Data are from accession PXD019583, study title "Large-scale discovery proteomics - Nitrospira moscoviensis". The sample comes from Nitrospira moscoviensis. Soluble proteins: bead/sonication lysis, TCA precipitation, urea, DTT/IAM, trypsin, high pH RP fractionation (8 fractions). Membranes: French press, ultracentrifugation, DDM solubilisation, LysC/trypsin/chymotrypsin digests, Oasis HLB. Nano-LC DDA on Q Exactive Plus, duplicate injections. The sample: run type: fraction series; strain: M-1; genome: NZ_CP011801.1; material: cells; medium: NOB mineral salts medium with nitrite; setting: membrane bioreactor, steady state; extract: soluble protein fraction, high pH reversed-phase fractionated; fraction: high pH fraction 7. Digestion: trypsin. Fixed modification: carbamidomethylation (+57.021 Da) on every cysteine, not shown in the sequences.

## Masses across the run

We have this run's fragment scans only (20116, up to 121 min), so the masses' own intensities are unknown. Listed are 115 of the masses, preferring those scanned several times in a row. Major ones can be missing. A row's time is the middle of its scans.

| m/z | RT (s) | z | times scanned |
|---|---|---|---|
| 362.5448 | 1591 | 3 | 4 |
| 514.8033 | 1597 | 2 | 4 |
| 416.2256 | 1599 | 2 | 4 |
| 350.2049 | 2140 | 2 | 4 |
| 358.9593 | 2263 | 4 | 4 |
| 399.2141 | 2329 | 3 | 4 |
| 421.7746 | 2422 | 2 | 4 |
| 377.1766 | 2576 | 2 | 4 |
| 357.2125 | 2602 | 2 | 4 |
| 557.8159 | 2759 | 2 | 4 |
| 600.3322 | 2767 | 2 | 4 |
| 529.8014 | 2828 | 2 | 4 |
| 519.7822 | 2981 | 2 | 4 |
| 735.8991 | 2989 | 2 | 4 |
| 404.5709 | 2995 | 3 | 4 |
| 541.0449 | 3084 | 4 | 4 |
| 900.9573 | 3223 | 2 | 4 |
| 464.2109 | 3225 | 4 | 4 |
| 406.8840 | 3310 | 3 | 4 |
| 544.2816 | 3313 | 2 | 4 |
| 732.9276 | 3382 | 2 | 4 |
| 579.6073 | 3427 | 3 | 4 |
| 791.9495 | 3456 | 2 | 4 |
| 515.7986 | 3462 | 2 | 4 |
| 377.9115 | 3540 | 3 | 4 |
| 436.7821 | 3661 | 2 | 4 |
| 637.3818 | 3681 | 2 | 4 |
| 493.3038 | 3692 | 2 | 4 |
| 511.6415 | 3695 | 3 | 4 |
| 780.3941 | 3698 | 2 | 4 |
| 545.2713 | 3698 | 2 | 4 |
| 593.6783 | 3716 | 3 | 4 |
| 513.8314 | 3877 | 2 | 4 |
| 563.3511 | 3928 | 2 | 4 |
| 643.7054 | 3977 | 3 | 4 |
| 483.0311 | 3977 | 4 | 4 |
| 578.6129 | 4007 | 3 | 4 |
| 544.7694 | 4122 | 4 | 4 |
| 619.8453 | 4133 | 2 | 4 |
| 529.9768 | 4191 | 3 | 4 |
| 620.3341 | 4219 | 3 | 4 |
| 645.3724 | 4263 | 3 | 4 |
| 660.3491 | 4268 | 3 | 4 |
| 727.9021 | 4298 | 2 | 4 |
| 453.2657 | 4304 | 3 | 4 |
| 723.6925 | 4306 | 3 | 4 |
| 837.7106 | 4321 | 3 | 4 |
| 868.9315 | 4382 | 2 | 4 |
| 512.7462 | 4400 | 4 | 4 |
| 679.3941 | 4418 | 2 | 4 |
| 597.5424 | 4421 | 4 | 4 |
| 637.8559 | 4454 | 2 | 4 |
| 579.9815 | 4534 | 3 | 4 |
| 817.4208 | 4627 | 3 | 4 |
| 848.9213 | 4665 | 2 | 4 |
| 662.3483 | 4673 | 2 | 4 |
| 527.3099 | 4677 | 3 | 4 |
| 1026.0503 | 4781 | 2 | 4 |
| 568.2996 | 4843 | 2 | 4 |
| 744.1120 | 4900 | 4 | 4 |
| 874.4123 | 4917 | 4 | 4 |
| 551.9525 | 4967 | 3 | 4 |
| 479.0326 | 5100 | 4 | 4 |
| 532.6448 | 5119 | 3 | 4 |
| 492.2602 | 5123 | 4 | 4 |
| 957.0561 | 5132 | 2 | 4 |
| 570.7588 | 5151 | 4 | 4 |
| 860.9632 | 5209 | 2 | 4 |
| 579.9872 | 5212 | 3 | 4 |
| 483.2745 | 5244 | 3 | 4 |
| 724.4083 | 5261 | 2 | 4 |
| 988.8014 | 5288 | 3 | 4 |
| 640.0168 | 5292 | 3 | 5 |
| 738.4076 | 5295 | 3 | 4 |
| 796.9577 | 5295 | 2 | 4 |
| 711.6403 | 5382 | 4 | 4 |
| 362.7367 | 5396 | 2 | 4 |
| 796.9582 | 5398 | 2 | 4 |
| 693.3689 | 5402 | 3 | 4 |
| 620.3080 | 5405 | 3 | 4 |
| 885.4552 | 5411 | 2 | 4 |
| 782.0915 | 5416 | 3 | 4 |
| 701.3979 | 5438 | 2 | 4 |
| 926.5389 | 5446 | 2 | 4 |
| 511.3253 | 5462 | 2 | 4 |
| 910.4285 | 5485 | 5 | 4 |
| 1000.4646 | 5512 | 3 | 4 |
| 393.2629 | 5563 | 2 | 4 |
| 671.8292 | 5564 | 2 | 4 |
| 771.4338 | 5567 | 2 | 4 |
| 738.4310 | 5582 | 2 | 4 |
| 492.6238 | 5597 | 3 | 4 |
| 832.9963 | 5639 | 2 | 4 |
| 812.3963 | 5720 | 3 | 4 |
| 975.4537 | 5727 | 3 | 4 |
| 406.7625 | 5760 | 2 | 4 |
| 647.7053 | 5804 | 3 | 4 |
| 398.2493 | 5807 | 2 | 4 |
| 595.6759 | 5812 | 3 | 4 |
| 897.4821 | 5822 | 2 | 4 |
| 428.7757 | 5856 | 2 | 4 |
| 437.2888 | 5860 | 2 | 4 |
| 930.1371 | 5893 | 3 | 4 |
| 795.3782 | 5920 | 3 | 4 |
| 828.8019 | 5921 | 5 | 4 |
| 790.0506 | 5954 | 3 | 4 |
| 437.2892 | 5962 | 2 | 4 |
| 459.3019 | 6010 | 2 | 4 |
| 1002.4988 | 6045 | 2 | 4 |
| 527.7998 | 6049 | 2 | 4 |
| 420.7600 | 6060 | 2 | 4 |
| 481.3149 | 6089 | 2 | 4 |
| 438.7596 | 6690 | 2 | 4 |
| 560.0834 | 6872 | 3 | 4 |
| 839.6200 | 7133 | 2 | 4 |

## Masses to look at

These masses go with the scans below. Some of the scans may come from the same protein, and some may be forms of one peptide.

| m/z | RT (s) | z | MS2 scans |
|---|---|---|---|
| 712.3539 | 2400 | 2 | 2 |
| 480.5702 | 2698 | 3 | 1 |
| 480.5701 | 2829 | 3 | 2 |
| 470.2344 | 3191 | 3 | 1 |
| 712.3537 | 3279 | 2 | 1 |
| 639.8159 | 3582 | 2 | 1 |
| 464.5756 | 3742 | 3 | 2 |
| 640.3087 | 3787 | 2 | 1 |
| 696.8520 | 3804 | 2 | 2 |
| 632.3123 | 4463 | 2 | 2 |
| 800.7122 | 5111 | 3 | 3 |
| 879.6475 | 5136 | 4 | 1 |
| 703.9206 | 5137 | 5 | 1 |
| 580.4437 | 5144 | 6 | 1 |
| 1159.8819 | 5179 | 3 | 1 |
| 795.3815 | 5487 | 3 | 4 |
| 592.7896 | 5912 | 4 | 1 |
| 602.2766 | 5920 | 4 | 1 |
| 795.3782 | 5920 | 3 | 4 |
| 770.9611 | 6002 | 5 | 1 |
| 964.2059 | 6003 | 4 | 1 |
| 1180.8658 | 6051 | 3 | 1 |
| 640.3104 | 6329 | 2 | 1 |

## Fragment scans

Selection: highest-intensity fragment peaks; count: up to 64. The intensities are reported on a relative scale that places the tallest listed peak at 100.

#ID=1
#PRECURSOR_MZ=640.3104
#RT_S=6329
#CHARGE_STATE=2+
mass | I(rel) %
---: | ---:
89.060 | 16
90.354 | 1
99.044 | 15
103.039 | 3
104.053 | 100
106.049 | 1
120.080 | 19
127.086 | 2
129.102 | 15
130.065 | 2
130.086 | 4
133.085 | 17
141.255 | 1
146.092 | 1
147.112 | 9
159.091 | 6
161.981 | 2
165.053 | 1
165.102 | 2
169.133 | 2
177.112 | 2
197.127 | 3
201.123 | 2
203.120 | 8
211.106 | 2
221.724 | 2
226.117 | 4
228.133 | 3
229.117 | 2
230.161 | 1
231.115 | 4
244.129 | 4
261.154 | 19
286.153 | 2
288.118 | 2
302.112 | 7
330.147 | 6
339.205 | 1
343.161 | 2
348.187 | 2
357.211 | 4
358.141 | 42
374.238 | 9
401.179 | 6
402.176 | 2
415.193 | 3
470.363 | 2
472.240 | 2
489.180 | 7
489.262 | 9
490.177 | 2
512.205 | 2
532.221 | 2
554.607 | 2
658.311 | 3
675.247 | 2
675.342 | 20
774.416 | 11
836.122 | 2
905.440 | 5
Candidate: LGGM(ox)MVWDLNK
Posterior probability: 0.90
Next best: LGGMM(ox)VWDLNK (0.05)
The fragments leave the site open.
Assignments, assuming the first: y1 147.112 | y2 261.154 | y3 374.238 | y4 489.262 | y5 675.342 | y6 774.416 | b3 228.133 | y1-H2O 129.102 | y1-NH3 130.086 | y2-NH3 244.129 | y3-NH3 357.211 | y4-NH3 472.240 | y5-NH3 658.311 | internal-DL-CO 201.123 | internal-MV-CO 203.120 | internal-DL 229.117 | internal-MV 231.115 | internal-VW 286.153 | internal-WD 302.112 | internal-DLN 343.161 | internal-VWD 401.179 | internal-WDL 415.193 | internal-MVWD 532.221 | imm. M 104.053 | imm. W 159.091

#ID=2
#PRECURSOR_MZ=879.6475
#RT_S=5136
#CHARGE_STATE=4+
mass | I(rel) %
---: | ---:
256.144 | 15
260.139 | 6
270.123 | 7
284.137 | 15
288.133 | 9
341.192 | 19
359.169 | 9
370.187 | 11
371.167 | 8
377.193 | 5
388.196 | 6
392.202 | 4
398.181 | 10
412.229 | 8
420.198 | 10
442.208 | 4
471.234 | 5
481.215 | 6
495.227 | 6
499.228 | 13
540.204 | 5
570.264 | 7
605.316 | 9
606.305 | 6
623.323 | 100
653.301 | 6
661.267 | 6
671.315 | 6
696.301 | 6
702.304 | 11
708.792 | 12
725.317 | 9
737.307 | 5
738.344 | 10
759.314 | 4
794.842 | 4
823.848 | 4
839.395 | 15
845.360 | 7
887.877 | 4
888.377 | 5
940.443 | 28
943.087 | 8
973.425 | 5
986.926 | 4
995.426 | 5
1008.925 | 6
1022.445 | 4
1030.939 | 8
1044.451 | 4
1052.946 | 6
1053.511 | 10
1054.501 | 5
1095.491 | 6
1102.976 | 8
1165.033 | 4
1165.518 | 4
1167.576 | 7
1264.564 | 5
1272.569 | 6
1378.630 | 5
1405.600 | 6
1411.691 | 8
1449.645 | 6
Candidate: AGTWTATPWSGAGLAVHTGEDPFNITTDPNAHGK plus a calcium ion in place of two protons (+37.947 Da), site not determined
Posterior probability: 0.20
Next best: AGTWTATPWSGAGIAVHTGEDPFNITTDPNAHGK + a calcium ion in place of two protons (+37.947 Da) (site open) (0.20)
The sequence fits with Ile and with Leu.
Assignments, assuming the first: y3 341.192 | y4 412.229 | y6 623.323 | y7 738.344 | y8 839.395 | y8++ 420.198 | y9 940.443 | y10 1053.511 | y11 1167.576 | y13 1411.691 | y13+++ 471.234 | y19++ 1044.451 | y22++ 1165.033 | y25++ 1272.569 | y27+++ 943.087 | b20++ 995.426 | b21++ 1052.946 | y6-NH3 606.305 | y27-NH3++ 1405.600 | b4-H2O 398.181 | b5-H2O 499.228 | b6-H2O 570.264 | b7-H2O 671.315 | internal-PW-CO 256.144 | internal-TW-CO 260.139 | internal-TW-H2O 270.123 | internal-PW 284.137 | internal-TW 288.133 | internal-WTA 359.169 | internal-PWS 371.167

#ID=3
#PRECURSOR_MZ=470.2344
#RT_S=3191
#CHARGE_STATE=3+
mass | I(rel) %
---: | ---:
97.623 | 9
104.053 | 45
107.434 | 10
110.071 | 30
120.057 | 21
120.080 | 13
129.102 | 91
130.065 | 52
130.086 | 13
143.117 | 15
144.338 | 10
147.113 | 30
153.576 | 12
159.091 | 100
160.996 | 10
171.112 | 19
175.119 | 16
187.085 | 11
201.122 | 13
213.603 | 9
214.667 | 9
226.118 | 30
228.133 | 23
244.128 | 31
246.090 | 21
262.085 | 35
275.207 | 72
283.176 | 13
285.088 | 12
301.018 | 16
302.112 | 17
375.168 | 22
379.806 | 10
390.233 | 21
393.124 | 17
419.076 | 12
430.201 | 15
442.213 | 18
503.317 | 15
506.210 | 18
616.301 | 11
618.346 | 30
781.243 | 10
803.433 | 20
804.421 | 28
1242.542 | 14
Compared with scan 1, this peptide measures about 129.08 Da heavier. Recurring here: scan 1's b3 and y1. Moved by the same mass: that scan's y2 to 390.233 (y3 here), y3 to 503.317 (y4 here), y4 to 618.346 (y5 here), y5 to 804.421 (y6 here).
Candidate: LGGM(ox)MVWDLN(deam)KK
Posterior probability: 0.75
Next best: LGGMM(ox)VWDLN(deam)KK (0.20)
The fragments leave the site open.
Assignments, assuming the first: y1 147.113 | y2 275.207 | y3 390.233 | y4 503.317 | y5 618.346 | y6 804.421 | b2 171.112 | b3 228.133 | b4 375.168 | b5 506.210 | y1-H2O 129.102 | y1-NH3 130.086 | b5-CH4SO 442.213 | a2 143.117 | internal-N(deam)K 244.128 | internal-GGM(ox) 262.085 | internal-WD 302.112 | internal-GGM(ox)M 393.124 | imm. M 104.053 | imm. W 159.091

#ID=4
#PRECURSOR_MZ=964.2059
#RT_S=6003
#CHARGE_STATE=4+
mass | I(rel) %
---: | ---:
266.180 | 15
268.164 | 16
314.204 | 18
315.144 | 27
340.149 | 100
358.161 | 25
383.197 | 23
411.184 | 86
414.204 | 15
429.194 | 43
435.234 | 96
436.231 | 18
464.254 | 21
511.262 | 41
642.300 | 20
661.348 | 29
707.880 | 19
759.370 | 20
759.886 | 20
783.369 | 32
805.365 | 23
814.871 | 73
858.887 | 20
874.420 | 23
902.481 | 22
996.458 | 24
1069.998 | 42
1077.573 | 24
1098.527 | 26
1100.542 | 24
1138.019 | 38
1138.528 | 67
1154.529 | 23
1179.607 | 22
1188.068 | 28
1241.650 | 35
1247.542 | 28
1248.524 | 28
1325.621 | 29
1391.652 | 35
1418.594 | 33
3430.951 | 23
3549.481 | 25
Candidate: EIDAMPVWQMYLVHFQDYDLDTTHQICRTPK with an M+3 precursor
Posterior probability: 0.55
Next best: EIDAMPVWQMYLVHFQ(deam)DYDLDTTHQICRTPK with an M+2 precursor (0.35)
Deamidation and a 13C precursor both add about 1 Da.
Assignments, assuming the first: y5 661.348 | y7 902.481 | y10 1241.650 | y14++ 874.420 | y18++ 1138.019 | y21++ 1325.621 | b3 358.161 | b4 429.194 | y8-H2O++ 511.262 | b3-H2O 340.149 | b4-H2O 411.184 | internal-PVWQM 642.300 | internal-PVWQMY 805.365 | y18++ M+1 1138.528

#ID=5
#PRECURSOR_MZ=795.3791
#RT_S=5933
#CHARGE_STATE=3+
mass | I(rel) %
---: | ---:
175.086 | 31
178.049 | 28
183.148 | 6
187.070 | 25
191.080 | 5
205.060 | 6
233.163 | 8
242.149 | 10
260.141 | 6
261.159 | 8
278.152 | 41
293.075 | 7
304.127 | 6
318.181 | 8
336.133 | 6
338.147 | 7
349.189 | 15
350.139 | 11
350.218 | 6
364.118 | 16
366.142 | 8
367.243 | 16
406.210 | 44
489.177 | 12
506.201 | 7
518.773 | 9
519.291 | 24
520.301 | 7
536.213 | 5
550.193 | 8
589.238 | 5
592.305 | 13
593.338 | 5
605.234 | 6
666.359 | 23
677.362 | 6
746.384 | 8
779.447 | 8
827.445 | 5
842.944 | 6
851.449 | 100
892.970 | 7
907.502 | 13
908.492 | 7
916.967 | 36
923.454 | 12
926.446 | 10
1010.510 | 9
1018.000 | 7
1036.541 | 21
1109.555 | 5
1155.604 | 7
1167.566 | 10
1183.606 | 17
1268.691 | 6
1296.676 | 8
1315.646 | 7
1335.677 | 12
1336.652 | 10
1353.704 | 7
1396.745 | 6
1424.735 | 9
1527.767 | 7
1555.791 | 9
Candidate: ADYWM(ox)PLRPESDGALFLGAMK
Posterior probability: 0.98
Assignments: y2 278.152 | y3 349.189 | y4 406.210 | y5 519.291 | y6 666.359 | y7 779.447 | y9 907.502 | y11 1109.555 | y13 1335.677 | y14++ 746.384 | y16++ 851.449 | y18++ 1018.000 | b2 187.070 | b3 350.139 | b4 536.213 | y2-H2O 260.141 | y16-NH3++ 842.944 | internal-LF-CO 233.163 | internal-GAL 242.149 | internal-LF 261.159 | internal-FLG 318.181 | internal-PLR 367.243 | internal-PLRPE 593.338

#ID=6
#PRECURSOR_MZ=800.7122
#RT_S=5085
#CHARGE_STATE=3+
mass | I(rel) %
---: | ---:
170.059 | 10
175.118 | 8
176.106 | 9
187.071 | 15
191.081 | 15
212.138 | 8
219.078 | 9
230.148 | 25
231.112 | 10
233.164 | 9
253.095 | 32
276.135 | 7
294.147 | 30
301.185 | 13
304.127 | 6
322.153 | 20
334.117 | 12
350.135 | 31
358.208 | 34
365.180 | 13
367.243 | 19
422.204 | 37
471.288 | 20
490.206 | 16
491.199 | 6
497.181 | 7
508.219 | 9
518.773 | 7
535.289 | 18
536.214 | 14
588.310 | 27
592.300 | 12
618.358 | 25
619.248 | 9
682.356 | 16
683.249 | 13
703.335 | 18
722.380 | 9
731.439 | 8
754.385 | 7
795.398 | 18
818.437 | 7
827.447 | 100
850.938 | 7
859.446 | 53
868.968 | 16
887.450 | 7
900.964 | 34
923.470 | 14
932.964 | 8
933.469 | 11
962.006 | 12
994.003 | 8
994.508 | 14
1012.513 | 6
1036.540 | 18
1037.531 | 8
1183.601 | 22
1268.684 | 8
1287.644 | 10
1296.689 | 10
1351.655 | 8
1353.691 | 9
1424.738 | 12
Compared with scan 5, this peptide measures about 16.00 Da heavier. Recurring here: scan 5's b2, b3 and b4. Moved by the same mass: scan 5's y2 to 294.147, y3 to 365.180, y4 to 422.204, y5 to 535.289, y6 to 682.356.
Candidate: ADYWM(ox)PLRPESDGALFLGAM(ox)K
Posterior probability: 0.99
Assignments: y2 294.147 | y3 365.180 | y4 422.204 | y5 535.289 | y6 682.356 | y13 1351.655 | y14++ 754.385 | y16++ 859.446 | y17++ 932.964 | b2 187.071 | b3 350.135 | b4 536.214 | b5 683.249 | y2-CH4SO 230.148 | y2-H2O 276.135 | y3-CH4SO 301.185 | y4-CH4SO 358.208 | y5-CH4SO 471.288 | y6-CH4SO 618.358 | y7-CH4SO 731.439 | y14-CH4SO++ 722.380 | y16-CH4SO++ 827.447 | y16-NH3++ 850.938 | y17-CH4SO++ 900.964 | b5-CH4SO 619.248 | a4 508.219 | internal-PLR 367.243 | internal-YWM(ox) 497.181 | y17++ M+1 933.469

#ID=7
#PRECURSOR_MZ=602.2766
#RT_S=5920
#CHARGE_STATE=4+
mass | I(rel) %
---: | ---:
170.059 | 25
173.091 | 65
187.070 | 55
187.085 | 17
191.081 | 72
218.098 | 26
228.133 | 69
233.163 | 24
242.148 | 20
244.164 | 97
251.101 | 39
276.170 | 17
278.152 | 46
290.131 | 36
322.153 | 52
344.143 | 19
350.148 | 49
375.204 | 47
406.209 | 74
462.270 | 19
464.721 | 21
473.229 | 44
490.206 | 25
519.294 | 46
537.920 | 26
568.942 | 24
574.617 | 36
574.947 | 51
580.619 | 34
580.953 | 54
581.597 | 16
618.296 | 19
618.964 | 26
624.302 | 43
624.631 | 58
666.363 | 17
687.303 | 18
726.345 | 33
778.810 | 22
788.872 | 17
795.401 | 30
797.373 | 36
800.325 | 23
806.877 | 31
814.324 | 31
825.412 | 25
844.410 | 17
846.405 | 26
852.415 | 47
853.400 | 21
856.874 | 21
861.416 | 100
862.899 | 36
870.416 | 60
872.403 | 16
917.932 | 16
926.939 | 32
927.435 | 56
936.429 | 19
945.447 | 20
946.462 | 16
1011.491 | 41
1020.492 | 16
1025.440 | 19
Candidate: unidentified

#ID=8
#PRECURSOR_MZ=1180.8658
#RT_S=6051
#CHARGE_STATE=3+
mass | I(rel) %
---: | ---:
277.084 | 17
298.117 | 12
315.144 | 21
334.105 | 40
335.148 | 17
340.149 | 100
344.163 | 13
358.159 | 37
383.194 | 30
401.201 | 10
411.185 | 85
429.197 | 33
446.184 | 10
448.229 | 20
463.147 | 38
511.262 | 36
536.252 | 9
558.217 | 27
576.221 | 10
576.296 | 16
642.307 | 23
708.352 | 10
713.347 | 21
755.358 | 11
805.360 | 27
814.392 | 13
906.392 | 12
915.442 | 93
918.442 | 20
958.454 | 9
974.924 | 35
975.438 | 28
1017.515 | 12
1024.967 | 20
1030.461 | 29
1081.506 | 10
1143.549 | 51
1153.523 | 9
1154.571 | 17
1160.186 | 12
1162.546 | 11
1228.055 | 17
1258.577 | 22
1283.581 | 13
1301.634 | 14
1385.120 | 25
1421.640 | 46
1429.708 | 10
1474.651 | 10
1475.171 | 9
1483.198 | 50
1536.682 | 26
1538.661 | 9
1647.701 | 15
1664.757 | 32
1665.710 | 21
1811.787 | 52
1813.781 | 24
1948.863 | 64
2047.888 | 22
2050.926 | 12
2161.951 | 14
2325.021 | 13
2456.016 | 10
Candidate: EIDAM(ox)PVWQMYLVHFQDYDLDTTHQICR
Posterior probability: 0.99
Assignments: y2 335.148 | y3 448.229 | y4 576.296 | y5 713.347 | y6 814.392 | y7 915.442 | y8 1030.461 | y9 1143.549 | y10 1258.577 | y11 1421.640 | y12 1536.682 | y14 1811.787 | y14++ 906.392 | y15 1948.863 | y15++ 974.924 | y16 2047.888 | y18++ 1162.546 | y19++ 1228.055 | y21++ 1385.120 | y23++ 1483.198 | b3 358.159 | b4 429.197 | b5 576.221 | y13-NH3 1647.701 | y18-H2O++ 1153.523 | y20-NH3++ 1283.581 | b3-H2O 340.149 | b4-H2O 411.185 | b5-H2O 558.217 | b7-CH4SO 708.352 | b24-NH3++ 1474.651 | b25-NH3++ 1538.661 | a4 401.201 | internal-WQ 315.144 | internal-DAM(ox) 334.105 | internal-M(ox)PV 344.163 | internal-WQM 446.184 | internal-PVWQ 511.262 | internal-QMYL 536.252 | internal-PVWQM 642.307 | internal-PVWQMY 805.360

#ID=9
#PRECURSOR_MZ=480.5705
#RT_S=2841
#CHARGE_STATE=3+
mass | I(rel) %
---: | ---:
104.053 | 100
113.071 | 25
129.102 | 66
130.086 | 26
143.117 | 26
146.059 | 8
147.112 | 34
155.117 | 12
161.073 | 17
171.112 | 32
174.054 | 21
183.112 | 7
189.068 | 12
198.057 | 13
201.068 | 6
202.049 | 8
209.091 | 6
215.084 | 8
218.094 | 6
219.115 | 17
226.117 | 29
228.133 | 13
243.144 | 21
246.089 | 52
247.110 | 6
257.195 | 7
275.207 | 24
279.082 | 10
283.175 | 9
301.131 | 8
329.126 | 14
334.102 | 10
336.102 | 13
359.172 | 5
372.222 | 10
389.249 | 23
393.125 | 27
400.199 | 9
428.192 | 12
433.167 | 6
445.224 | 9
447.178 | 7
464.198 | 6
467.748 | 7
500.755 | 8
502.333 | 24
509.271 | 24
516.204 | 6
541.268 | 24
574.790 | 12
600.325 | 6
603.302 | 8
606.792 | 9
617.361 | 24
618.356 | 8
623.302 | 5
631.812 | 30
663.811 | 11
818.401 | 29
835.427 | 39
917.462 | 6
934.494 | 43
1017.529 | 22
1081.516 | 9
Compared with scan 1, this peptide measures about 160.08 Da heavier. Recurring here: scan 1's b3 and y1. Shifted by that mass: scan 1's y5 to 835.427 (y6 here), y6 to 934.494 (y7 here).
Candidate: LGGMM(ox)VW(diox)DLNKK
Posterior probability: 0.90
Assignments: y1 147.112 | y2 275.207 | y3 389.249 | y4 502.333 | y5 617.361 | y6 835.427 | y7 934.494 | y7++ 467.748 | y8++ 541.268 | y9++ 606.792 | y11++ 663.811 | b2 171.112 | b3 228.133 | b4 359.172 | y1-H2O 129.102 | y1-NH3 130.086 | y2-H2O 257.195 | y3-NH3 372.222 | y6-NH3 818.401 | y7-NH3 917.462 | y8-CH4SO 1017.529 | y8-CH4SO++ 509.271 | y9-CH4SO++ 574.790 | y11-CH4SO++ 631.812 | a2 143.117 | internal-GM-CO 161.073 | internal-GM 189.068 | internal-M(ox)V-CO 219.115 | internal-NK 243.144 | internal-GGM 246.089 | internal-M(ox)V 247.110 | internal-MM(ox) 279.082 | internal-W(diox)D 334.102 | internal-GMM(ox) 336.102 | internal-GGMM(ox) 393.125 | internal-VW(diox)D 433.167 | imm. M 104.053

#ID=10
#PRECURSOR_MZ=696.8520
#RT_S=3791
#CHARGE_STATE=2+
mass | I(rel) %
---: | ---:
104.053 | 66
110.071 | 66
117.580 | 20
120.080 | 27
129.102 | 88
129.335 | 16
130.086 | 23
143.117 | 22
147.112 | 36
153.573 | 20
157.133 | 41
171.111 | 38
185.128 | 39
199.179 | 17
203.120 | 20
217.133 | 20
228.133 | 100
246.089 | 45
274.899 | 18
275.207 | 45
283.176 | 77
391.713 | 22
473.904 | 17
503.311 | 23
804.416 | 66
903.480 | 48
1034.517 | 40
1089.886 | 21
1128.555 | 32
Relative to scan 9, the neutral mass is about 47.00 Da lighter. Shared peaks include that scan's b2, b3, y1 and y2.
Candidate: LGGMMVWDLN(deam)KK
Posterior probability: 0.98
Assignments: y1 147.112 | y2 275.207 | y4 503.311 | y6 804.416 | y7 903.480 | y8 1034.517 | b2 171.111 | b3 228.133 | y1-H2O 129.102 | y1-NH3 130.086 | a2 143.117 | internal-GGM 246.089 | imm. M 104.053

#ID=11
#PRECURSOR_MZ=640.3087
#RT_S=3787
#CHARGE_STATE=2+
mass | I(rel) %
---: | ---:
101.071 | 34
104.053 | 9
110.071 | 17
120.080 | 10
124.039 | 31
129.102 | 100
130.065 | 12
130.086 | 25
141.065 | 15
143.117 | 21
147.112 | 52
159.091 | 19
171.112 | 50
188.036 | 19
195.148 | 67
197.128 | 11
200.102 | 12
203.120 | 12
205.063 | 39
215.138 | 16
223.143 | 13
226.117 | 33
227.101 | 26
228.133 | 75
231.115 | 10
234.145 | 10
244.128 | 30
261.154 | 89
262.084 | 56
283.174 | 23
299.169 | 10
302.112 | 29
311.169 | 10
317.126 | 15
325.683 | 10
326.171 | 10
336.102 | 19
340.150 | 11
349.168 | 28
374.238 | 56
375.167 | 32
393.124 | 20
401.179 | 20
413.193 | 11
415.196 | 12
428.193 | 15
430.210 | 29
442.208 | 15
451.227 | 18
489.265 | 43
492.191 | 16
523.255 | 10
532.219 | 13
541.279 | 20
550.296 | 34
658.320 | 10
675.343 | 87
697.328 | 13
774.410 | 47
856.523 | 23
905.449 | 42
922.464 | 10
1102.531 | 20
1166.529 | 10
The same precursor as scan 1, but 42 min earlier. Recurring here: that scan's b3, y1, y2, y3, y4, y5 and y6.
Candidate: LGGM(ox)MVWDLNK
Posterior probability: 0.99
Assignments: y1 147.112 | y2 261.154 | y3 374.238 | y4 489.265 | y5 675.343 | y6 774.410 | y7 905.449 | y10 1166.529 | b2 171.112 | b3 228.133 | b4 375.167 | y1-H2O 129.102 | y1-NH3 130.086 | y2-NH3 244.128 | y5-NH3 658.320 | y10-CH4SO 1102.531 | b4-CH4SO 311.169 | b5-CH4SO 442.208 | b6-CH4SO 541.279 | a2 143.117 | internal-MV-CO 203.120 | internal-GM(ox) 205.063 | internal-MV 231.115 | internal-GGM(ox) 262.084 | internal-WD 302.112 | internal-GM(ox)M 336.102 | internal-GGM(ox)M 393.124 | internal-VWD 401.179 | internal-WDL 415.196 | internal-MVWD 532.219 | imm. M 104.053 | imm. W 159.091
Probable second peptide in the scan: HEAIVM(ox)QAVSATGQLMSK, 3+, precursor 639.65. Ions: y2 234.145 | b4 451.227 | b5 550.296 | b6 697.328 | y9 922.464

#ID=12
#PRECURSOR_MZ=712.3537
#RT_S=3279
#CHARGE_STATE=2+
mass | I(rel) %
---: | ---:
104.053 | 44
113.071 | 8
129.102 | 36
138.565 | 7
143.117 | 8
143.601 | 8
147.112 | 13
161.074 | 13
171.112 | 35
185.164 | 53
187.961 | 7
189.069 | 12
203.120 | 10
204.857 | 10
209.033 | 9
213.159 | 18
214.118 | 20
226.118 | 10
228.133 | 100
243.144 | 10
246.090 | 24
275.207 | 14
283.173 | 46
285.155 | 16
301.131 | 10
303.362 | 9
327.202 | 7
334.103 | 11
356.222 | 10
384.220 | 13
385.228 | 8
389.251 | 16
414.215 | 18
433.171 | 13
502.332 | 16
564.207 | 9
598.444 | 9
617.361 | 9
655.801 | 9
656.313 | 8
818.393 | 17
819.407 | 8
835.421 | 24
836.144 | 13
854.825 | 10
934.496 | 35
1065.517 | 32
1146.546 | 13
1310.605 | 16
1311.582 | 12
Relative to scan 9, this peptide measures about 16.00 Da lighter. Shared peaks include scan 9's b2, b3, y1, y2, y3, y4 and y5.
Candidate: LGGM(ox)M(ox)VWDLNKK
Posterior probability: 0.95
Assignments: y1 147.112 | y2 275.207 | y3 389.251 | y4 502.332 | y5 617.361 | y11 1310.605 | b2 171.112 | b3 228.133 | y1-H2O 129.102 | a2 143.117 | imm. M 104.053

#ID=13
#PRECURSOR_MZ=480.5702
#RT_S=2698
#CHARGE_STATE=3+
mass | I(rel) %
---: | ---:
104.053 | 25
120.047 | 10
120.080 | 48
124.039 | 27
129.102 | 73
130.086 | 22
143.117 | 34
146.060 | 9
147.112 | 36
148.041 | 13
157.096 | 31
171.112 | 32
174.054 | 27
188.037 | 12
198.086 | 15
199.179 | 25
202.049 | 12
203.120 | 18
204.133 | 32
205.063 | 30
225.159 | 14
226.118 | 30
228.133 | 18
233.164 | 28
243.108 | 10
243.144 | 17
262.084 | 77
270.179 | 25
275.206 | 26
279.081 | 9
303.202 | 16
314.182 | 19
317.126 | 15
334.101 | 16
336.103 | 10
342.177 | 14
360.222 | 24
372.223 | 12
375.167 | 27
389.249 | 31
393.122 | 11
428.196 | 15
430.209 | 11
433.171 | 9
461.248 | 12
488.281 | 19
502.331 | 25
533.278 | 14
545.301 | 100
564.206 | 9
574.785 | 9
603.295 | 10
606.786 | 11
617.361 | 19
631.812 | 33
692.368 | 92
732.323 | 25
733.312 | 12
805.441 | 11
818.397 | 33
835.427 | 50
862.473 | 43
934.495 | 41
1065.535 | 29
Same precursor as scan 9, but 2 min earlier. A modification may sit on another residue here, which would move the fragments between the two sites. Recurring here: that scan's y1, y2, y3, y4, y5, y6, y7 and y9++.
Candidate: LGGM(ox)MVW(diox)DLNKK
Posterior probability: 0.90
Assignments: y1 147.112 | y2 275.206 | y3 389.249 | y4 502.331 | y5 617.361 | y6 835.427 | y7 934.495 | y8 1065.535 | y9++ 606.786 | b2 171.112 | b3 228.133 | b4 375.167 | y1-H2O 129.102 | y1-NH3 130.086 | y3-NH3 372.223 | y6-NH3 818.397 | y9-CH4SO++ 574.785 | a2 143.117 | internal-GGM(ox) 262.084 | internal-GM(ox)M 336.103 | internal-GGM(ox)M 393.122 | internal-VW(diox)D 433.171 | internal-MVW(diox)D 564.206 | imm. M 104.053

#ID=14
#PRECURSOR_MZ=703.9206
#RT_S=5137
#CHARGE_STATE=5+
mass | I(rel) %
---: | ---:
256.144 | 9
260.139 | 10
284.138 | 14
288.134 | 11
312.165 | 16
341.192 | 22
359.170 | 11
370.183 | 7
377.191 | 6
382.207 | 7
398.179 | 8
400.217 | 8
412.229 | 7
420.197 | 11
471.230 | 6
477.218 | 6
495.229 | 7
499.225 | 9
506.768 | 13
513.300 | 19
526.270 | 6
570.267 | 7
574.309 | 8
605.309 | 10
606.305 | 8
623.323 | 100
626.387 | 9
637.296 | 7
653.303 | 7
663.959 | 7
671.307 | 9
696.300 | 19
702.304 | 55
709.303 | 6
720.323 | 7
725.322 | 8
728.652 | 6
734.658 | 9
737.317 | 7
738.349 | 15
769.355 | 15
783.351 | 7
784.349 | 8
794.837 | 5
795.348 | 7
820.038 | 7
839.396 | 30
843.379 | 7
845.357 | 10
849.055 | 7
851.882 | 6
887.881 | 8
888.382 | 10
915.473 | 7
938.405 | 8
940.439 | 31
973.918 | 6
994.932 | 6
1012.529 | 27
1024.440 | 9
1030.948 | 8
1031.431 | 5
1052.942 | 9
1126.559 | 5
Candidate: AGTWTATPWSGAGLAVHTGEDPFNITTDPNAHGK with a calcium ion in place of two protons (+37.947 Da) (unlocalised)
Posterior probability: 0.20
Next best: AGTWTATPWSGAGIAVHTGEDPFNITTDPNAHGK with a calcium ion in place of two protons (+37.947 Da) (unlocalised) (0.20)
The sequence fits with Ile and with Leu.
Assignments, assuming the first: y3 341.192 | y4 412.229 | y5 526.270 | y6 623.323 | y6++ 312.165 | y7 738.349 | y8 839.396 | y8++ 420.197 | y9 940.439 | y13+++ 471.230 | y18++ 994.932 | y20+++ 720.323 | b21++ 1052.942 | y6-NH3 606.305 | b4-H2O 398.179 | b5-H2O 499.225 | b6-H2O 570.267 | b7-H2O 671.307 | internal-PW-CO 256.144 | internal-TW-CO 260.139 | internal-PW 284.138 | internal-TW 288.134 | internal-WTA 359.170 | internal-PNAHG 477.218

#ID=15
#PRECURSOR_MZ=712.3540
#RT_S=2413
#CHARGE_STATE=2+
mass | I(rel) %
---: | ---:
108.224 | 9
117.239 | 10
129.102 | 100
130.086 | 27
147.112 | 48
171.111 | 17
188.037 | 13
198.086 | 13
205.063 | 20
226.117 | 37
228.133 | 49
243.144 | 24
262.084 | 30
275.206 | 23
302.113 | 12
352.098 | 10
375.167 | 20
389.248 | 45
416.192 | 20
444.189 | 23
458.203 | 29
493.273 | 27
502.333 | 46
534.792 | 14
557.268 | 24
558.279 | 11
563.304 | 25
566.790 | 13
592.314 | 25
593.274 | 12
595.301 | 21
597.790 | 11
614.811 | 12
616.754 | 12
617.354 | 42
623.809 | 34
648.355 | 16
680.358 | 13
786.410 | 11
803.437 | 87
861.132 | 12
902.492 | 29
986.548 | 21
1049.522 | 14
The same precursor as scan 12, but 14 min earlier. The peaks in common include that scan's b2, b3, y1, y2, y3, y4 and y5.
Candidate: LGGM(ox)M(ox)VWDLNKK
Posterior probability: 0.99
Assignments: y1 147.112 | y2 275.206 | y3 389.248 | y4 502.333 | y5 617.354 | y6 803.437 | y7 902.492 | y8 1049.522 | b2 171.111 | b3 228.133 | b4 375.167 | y1-H2O 129.102 | y1-NH3 130.086 | y6-NH3 786.410 | b5-CH4SO 458.203 | b6-CH4SO 557.268 | internal-GGM(ox) 262.084 | internal-GM(ox)M(ox) 352.098

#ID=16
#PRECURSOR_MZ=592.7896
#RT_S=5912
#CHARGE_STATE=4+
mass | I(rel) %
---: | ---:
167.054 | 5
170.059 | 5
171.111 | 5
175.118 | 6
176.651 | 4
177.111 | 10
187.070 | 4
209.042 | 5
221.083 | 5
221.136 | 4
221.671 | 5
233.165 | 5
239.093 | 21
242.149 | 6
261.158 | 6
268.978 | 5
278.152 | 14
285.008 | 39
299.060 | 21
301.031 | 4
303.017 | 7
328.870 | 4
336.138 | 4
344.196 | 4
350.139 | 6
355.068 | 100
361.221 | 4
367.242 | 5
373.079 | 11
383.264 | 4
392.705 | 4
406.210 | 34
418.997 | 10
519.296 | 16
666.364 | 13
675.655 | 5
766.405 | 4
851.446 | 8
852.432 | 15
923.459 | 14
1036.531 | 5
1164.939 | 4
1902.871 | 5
Compared with scan 5, this peptide measures about 15.99 Da lighter. Shared peaks include that scan's b2, b3, y2, y4, y5, y6 and y16++.
Candidate: ADYWMPLRPESDGALFLGAMK
Posterior probability: 0.90
Assignments: y2 278.152 | y4 406.210 | y5 519.296 | y6 666.364 | y16++ 851.446 | b2 187.070 | b3 350.139 | internal-GAL 242.149 | internal-PLR 367.242

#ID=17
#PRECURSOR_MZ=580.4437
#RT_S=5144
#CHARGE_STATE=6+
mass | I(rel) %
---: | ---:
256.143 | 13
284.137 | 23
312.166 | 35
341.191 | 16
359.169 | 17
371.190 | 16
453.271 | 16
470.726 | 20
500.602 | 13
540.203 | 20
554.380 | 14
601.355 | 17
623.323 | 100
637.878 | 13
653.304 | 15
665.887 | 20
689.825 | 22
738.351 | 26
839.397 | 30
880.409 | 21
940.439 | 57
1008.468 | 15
Candidate: AGTWTATPWSGAGLAVHTGEDPFNITTDPNAHGK
Posterior probability: 0.30
Next best: AGTWTATPWSGAGIAVHTGEDPFNITTDPNAHGK (0.30)
The sequence fits with Ile and with Leu.
Assignments, assuming the first: y3 341.191 | y6 623.323 | y6++ 312.166 | y7 738.351 | y8 839.397 | y9 940.439 | y9++ 470.726 | internal-PW-CO 256.143 | internal-PW 284.137 | internal-WTA 359.169 | internal-TATP 371.190

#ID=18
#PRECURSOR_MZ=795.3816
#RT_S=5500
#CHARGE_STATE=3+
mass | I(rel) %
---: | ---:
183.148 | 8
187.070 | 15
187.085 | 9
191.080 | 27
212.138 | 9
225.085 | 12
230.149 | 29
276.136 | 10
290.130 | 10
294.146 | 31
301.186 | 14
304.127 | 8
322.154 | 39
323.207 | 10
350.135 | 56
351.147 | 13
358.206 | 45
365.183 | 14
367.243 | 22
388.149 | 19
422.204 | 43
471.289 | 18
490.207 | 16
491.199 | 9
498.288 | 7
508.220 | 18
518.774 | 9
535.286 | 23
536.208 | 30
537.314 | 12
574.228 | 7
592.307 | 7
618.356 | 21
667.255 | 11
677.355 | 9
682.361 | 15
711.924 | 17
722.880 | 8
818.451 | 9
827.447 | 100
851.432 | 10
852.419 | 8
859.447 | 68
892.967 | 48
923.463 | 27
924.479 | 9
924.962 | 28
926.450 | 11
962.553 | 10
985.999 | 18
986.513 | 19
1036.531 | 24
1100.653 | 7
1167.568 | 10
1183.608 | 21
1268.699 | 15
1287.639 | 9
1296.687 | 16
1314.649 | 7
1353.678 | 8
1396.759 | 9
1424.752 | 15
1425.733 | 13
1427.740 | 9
The same precursor as scan 5, but 7 min earlier. A modification may sit on another residue here, which would move the fragments between the two sites. Shared peaks include that scan's b2, b3 and b4.
Candidate: ADYWMPLRPESDGALFLGAM(ox)K
Posterior probability: 0.90
Assignments: y2 294.146 | y3 365.183 | y4 422.204 | y5 535.286 | y6 682.361 | y16++ 859.447 | y17++ 924.962 | b2 187.070 | b3 350.135 | b4 536.208 | b5 667.255 | y2-CH4SO 230.149 | y2-H2O 276.136 | y3-CH4SO 301.186 | y4-CH4SO 358.206 | y5-CH4SO 471.289 | y6-CH4SO 618.356 | y16-CH4SO++ 827.447 | y17-CH4SO++ 892.967 | a4 508.220 | internal-PLR 367.243

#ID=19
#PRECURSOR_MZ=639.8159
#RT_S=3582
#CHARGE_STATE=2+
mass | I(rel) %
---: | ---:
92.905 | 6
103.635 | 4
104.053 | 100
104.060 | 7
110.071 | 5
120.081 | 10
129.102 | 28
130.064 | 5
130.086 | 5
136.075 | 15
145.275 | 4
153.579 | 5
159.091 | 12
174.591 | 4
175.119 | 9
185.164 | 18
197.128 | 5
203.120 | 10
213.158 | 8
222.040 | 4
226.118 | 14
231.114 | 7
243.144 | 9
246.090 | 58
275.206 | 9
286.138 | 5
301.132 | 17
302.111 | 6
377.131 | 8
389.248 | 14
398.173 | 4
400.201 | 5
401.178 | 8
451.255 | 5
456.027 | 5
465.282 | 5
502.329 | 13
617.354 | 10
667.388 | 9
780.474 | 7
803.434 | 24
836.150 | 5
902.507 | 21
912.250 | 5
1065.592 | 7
Against scan 12, this peptide measures about 145.08 Da lighter. Shared peaks include scan 12's y2, y3, y4 and y5.
Candidate: GGMMVWDLNKK
Posterior probability: 0.99
Assignments: y2 275.206 | y3 389.248 | y4 502.329 | y5 617.354 | y6 803.434 | y7 902.507 | b3 246.090 | b4 377.131 | y1-H2O 129.102 | y1-NH3 130.086 | internal-MV-CO 203.120 | internal-MV 231.114 | internal-NK 243.144 | internal-WD 302.111 | internal-VWD 401.178 | imm. M 104.053 | imm. W 159.091

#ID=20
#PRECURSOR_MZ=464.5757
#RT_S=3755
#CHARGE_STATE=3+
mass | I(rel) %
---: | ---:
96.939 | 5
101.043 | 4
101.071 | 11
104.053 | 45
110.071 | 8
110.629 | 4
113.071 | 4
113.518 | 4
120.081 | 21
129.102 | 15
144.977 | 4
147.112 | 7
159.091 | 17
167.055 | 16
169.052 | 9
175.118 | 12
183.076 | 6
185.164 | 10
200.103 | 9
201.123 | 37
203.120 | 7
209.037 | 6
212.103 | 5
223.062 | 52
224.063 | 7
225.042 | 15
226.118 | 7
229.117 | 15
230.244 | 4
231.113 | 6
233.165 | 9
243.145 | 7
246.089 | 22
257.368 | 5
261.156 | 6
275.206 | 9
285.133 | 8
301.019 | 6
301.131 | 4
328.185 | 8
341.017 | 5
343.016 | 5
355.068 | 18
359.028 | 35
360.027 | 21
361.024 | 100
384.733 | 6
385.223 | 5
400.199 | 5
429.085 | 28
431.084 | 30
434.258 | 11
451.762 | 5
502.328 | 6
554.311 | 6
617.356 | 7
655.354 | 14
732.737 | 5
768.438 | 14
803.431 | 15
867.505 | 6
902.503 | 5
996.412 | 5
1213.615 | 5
Compared with scan 10, the neutral mass is about 0.98 Da lighter. Recurring here: scan 10's y1 and y2. Shifted by that mass: scan 10's y4 to 502.328, y6 to 803.431, y7 to 902.503.
Candidate: LGGMMVWDLNKK
Posterior probability: 0.90
Assignments: y1 147.112 | y2 275.206 | y4 502.328 | y5 617.356 | y6 803.431 | y7 902.503 | y7++ 451.762 | y1-H2O 129.102 | imm. M 104.053 | imm. W 159.091

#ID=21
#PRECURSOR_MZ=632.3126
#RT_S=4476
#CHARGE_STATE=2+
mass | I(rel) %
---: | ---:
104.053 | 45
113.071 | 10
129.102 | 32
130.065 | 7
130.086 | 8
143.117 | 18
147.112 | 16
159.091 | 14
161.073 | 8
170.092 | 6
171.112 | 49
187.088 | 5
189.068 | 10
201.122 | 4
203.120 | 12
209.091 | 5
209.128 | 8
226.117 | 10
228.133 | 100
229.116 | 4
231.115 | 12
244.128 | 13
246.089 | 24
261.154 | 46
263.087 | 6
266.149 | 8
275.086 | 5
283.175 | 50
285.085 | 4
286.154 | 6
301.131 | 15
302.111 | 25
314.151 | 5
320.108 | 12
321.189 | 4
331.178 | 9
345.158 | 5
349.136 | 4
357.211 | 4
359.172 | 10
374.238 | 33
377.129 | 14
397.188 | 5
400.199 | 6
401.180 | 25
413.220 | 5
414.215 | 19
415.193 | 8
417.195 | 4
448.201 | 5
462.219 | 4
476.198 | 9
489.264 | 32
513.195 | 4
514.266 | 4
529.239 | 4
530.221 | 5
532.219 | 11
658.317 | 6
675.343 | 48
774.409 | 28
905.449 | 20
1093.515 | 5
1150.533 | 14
Compared with scan 11, the neutral mass is about 15.99 Da lighter. Shared peaks include that scan's b3, y1, y2, y3, y4, y5, y6 and y7. Moved by the same mass: scan 11's b4 to 359.172, y10 to 1150.533.
Candidate: LGGMMVWDLNK
Posterior probability: 0.99
Assignments: y1 147.112 | y2 261.154 | y3 374.238 | y4 489.264 | y5 675.343 | y6 774.409 | y7 905.449 | y9 1093.515 | y10 1150.533 | b2 171.112 | b3 228.133 | b4 359.172 | y1-H2O 129.102 | y1-NH3 130.086 | y2-NH3 244.128 | y3-NH3 357.211 | y5-NH3 658.317 | a2 143.117 | a4 331.178 | internal-GM-CO 161.073 | internal-GM 189.068 | internal-DL-CO 201.122 | internal-MV-CO 203.120 | internal-DL 229.116 | internal-MV 231.115 | internal-GGM 246.089 | internal-MM 263.087 | internal-VW 286.154 | internal-WD 302.111 | internal-GMM 320.108 | internal-GGMM 377.129 | internal-VWD 401.180 | internal-WDL 415.193 | internal-MVW 417.195 | internal-VWDL 514.266 | internal-WDLN 529.239 | internal-MVWD 532.219 | imm. M 104.053 | imm. W 159.091

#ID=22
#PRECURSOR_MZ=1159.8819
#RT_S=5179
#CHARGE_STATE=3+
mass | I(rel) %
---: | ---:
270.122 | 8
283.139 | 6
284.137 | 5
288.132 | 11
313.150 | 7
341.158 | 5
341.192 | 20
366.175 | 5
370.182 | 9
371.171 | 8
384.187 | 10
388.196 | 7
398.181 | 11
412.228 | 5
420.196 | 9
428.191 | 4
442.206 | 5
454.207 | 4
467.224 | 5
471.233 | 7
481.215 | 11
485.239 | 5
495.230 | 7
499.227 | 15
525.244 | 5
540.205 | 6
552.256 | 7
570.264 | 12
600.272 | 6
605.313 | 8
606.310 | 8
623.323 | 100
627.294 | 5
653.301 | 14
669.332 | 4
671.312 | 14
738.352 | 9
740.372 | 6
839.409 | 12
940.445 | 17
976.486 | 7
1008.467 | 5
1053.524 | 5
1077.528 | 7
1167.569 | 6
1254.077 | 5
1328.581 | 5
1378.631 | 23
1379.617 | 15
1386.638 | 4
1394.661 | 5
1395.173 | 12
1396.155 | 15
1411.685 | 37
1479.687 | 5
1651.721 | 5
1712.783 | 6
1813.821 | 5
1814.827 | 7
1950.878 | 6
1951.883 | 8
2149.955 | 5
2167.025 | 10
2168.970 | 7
Candidate: AGTWTATPWSGAGLAVHTGEDPFNITTDPNAHGK
Posterior probability: 0.45
Next best: AGTWTATPWSGAGIAVHTGEDPFNITTDPNAHGK (0.45)
The sequence fits with Ile and with Leu.
Assignments, assuming the first: y3 341.192 | y4 412.228 | y6 623.323 | y7 738.352 | y8 839.409 | y8++ 420.196 | y9 940.445 | y10 1053.524 | y11 1167.569 | y13 1411.685 | y16 1712.783 | y17 1813.821 | y18 1950.878 | y27++ 1395.173 | y13-NH3 1394.661 | y27-NH3++ 1386.638 | b4-H2O 398.181 | b5-H2O 499.227 | b6-H2O 570.264 | b7-H2O 671.312 | internal-TW-H2O 270.122 | internal-PNA 283.139 | internal-PW 284.137 | internal-TW 288.132 | internal-PWS 371.171 | internal-PWSG 428.191 | y17 M+1 1814.827 | y18 M+1 1951.883

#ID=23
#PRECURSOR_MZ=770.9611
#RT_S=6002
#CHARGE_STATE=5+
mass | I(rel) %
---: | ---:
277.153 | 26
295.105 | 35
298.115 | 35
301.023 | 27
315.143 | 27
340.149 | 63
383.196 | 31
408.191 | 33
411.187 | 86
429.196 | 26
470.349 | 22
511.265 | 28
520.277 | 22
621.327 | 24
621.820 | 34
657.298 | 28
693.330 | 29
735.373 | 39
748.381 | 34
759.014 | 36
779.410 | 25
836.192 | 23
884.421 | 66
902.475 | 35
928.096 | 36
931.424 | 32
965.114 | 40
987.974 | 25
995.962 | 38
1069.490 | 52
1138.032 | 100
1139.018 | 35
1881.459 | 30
Candidate: EIDAMPVWQMYLVHFQDYDLDTTHQICRTPK
Posterior probability: 0.90
Assignments: y7 902.475 | y8++ 520.277 | y10++ 621.327 | y12++ 735.373 | y16++ 995.962 | y17++ 1069.490 | y18++ 1138.032 | y18+++ 759.014 | b4 429.196 | b6 657.298 | y8-H2O++ 511.265 | b3-H2O 340.149 | b4-H2O 411.187 | internal-YL 277.153 | internal-WQ 315.143 | internal-MYL 408.191

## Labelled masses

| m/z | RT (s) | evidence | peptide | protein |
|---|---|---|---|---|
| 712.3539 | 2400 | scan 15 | LGGM(ox)M(ox)VWDLNKK | Putative Nitrite oxidoreductase, alpha subunit (A0A0K2GJY5) |
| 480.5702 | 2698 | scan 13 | LGGM(ox)MVW(diox)DLNKK | Putative Nitrite oxidoreductase, alpha subunit (A0A0K2GJY5) |
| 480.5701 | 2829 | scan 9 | LGGMM(ox)VW(diox)DLNKK | Putative Nitrite oxidoreductase, alpha subunit (A0A0K2GJY5) |
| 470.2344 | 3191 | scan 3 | LGGM(ox)MVWDLN(deam)KK (site uncertain) | Putative Nitrite oxidoreductase, alpha subunit (A0A0K2GJY5) |
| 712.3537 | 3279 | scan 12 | LGGM(ox)M(ox)VWDLNKK | Putative Nitrite oxidoreductase, alpha subunit (A0A0K2GJY5) |
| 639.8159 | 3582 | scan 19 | GGMMVWDLNKK | Putative Nitrite oxidoreductase, alpha subunit (A0A0K2GJY5) |
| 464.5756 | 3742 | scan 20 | LGGMMVWDLNKK | Putative Nitrite oxidoreductase, alpha subunit (A0A0K2GJY5) |
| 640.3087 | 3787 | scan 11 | LGGM(ox)MVWDLNK | Putative Nitrite oxidoreductase, alpha subunit (A0A0K2GJY5) |
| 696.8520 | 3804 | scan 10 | LGGMMVWDLN(deam)KK | Putative Nitrite oxidoreductase, alpha subunit (A0A0K2GJY5) |
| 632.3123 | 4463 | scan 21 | LGGMMVWDLNK | Putative Nitrite oxidoreductase, alpha subunit (A0A0K2GJY5) |
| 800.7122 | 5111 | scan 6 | ADYWM(ox)PLRPESDGALFLGAM(ox)K | Putative Nitrite oxidoreductase, alpha subunit (A0A0K2GJY5) |
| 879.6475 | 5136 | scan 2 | AGTWTATPWSGAGLAVHTGEDPFNITTDPNAHGK and a calcium ion in place of two protons (+37.947 Da), position not fixed by the fragments (only a guess) | Putative Nitrite oxidoreductase, alpha subunit (A0A0K2GJY5), if the peptide is right |
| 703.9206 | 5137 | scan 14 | AGTWTATPWSGAGLAVHTGEDPFNITTDPNAHGK, carrying a calcium ion in place of two protons (+37.947 Da) at an undetermined site (only a guess) | Putative Nitrite oxidoreductase, alpha subunit (A0A0K2GJY5), if the peptide is right |
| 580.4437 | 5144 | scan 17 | AGTWTATPWSGAGLAVHTGEDPFNITTDPNAHGK (only a guess) | Putative Nitrite oxidoreductase, alpha subunit (A0A0K2GJY5), if the peptide is right |
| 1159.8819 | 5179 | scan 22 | AGTWTATPWSGAGLAVHTGEDPFNITTDPNAHGK (I or L uncertain) | Putative Nitrite oxidoreductase, alpha subunit (A0A0K2GJY5) |
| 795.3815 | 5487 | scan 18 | ADYWMPLRPESDGALFLGAM(ox)K | Putative Nitrite oxidoreductase, alpha subunit (A0A0K2GJY5) |
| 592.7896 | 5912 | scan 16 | ADYWMPLRPESDGALFLGAMK | Putative Nitrite oxidoreductase, alpha subunit (A0A0K2GJY5) |
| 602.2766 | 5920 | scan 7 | not assigned | - |
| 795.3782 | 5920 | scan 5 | ADYWM(ox)PLRPESDGALFLGAMK | Putative Nitrite oxidoreductase, alpha subunit (A0A0K2GJY5) |
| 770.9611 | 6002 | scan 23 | EIDAMPVWQMYLVHFQDYDLDTTHQICRTPK | Putative Nitrite oxidoreductase, alpha subunit (A0A0K2GJY5) |
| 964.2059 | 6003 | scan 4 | EIDAMPVWQMYLVHFQDYDLDTTHQICRTPK with an M+3 precursor (uncertain) | Putative Nitrite oxidoreductase, alpha subunit (A0A0K2GJY5) |
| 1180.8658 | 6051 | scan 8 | EIDAM(ox)PVWQMYLVHFQDYDLDTTHQICR | Putative Nitrite oxidoreductase, alpha subunit (A0A0K2GJY5) |
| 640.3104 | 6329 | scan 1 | LGGM(ox)MVWDLNK (site uncertain) | Putative Nitrite oxidoreductase, alpha subunit (A0A0K2GJY5) |

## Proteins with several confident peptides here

- Scans 1, 3, 4, 5, 6, 8, 9, 10, 11, 12, 13, 15, 16, 18, 19, 20, 21, 22 and 23: 7 peptides of Putative Nitrite oxidoreductase, alpha subunit (NITMOv2_4538, A0A0K2GJY5). These scans cover residues 345-365, 429-440, 476-506 and 569-602 of its 1145 residues. Scans 2, 14 and 17 may belong here too.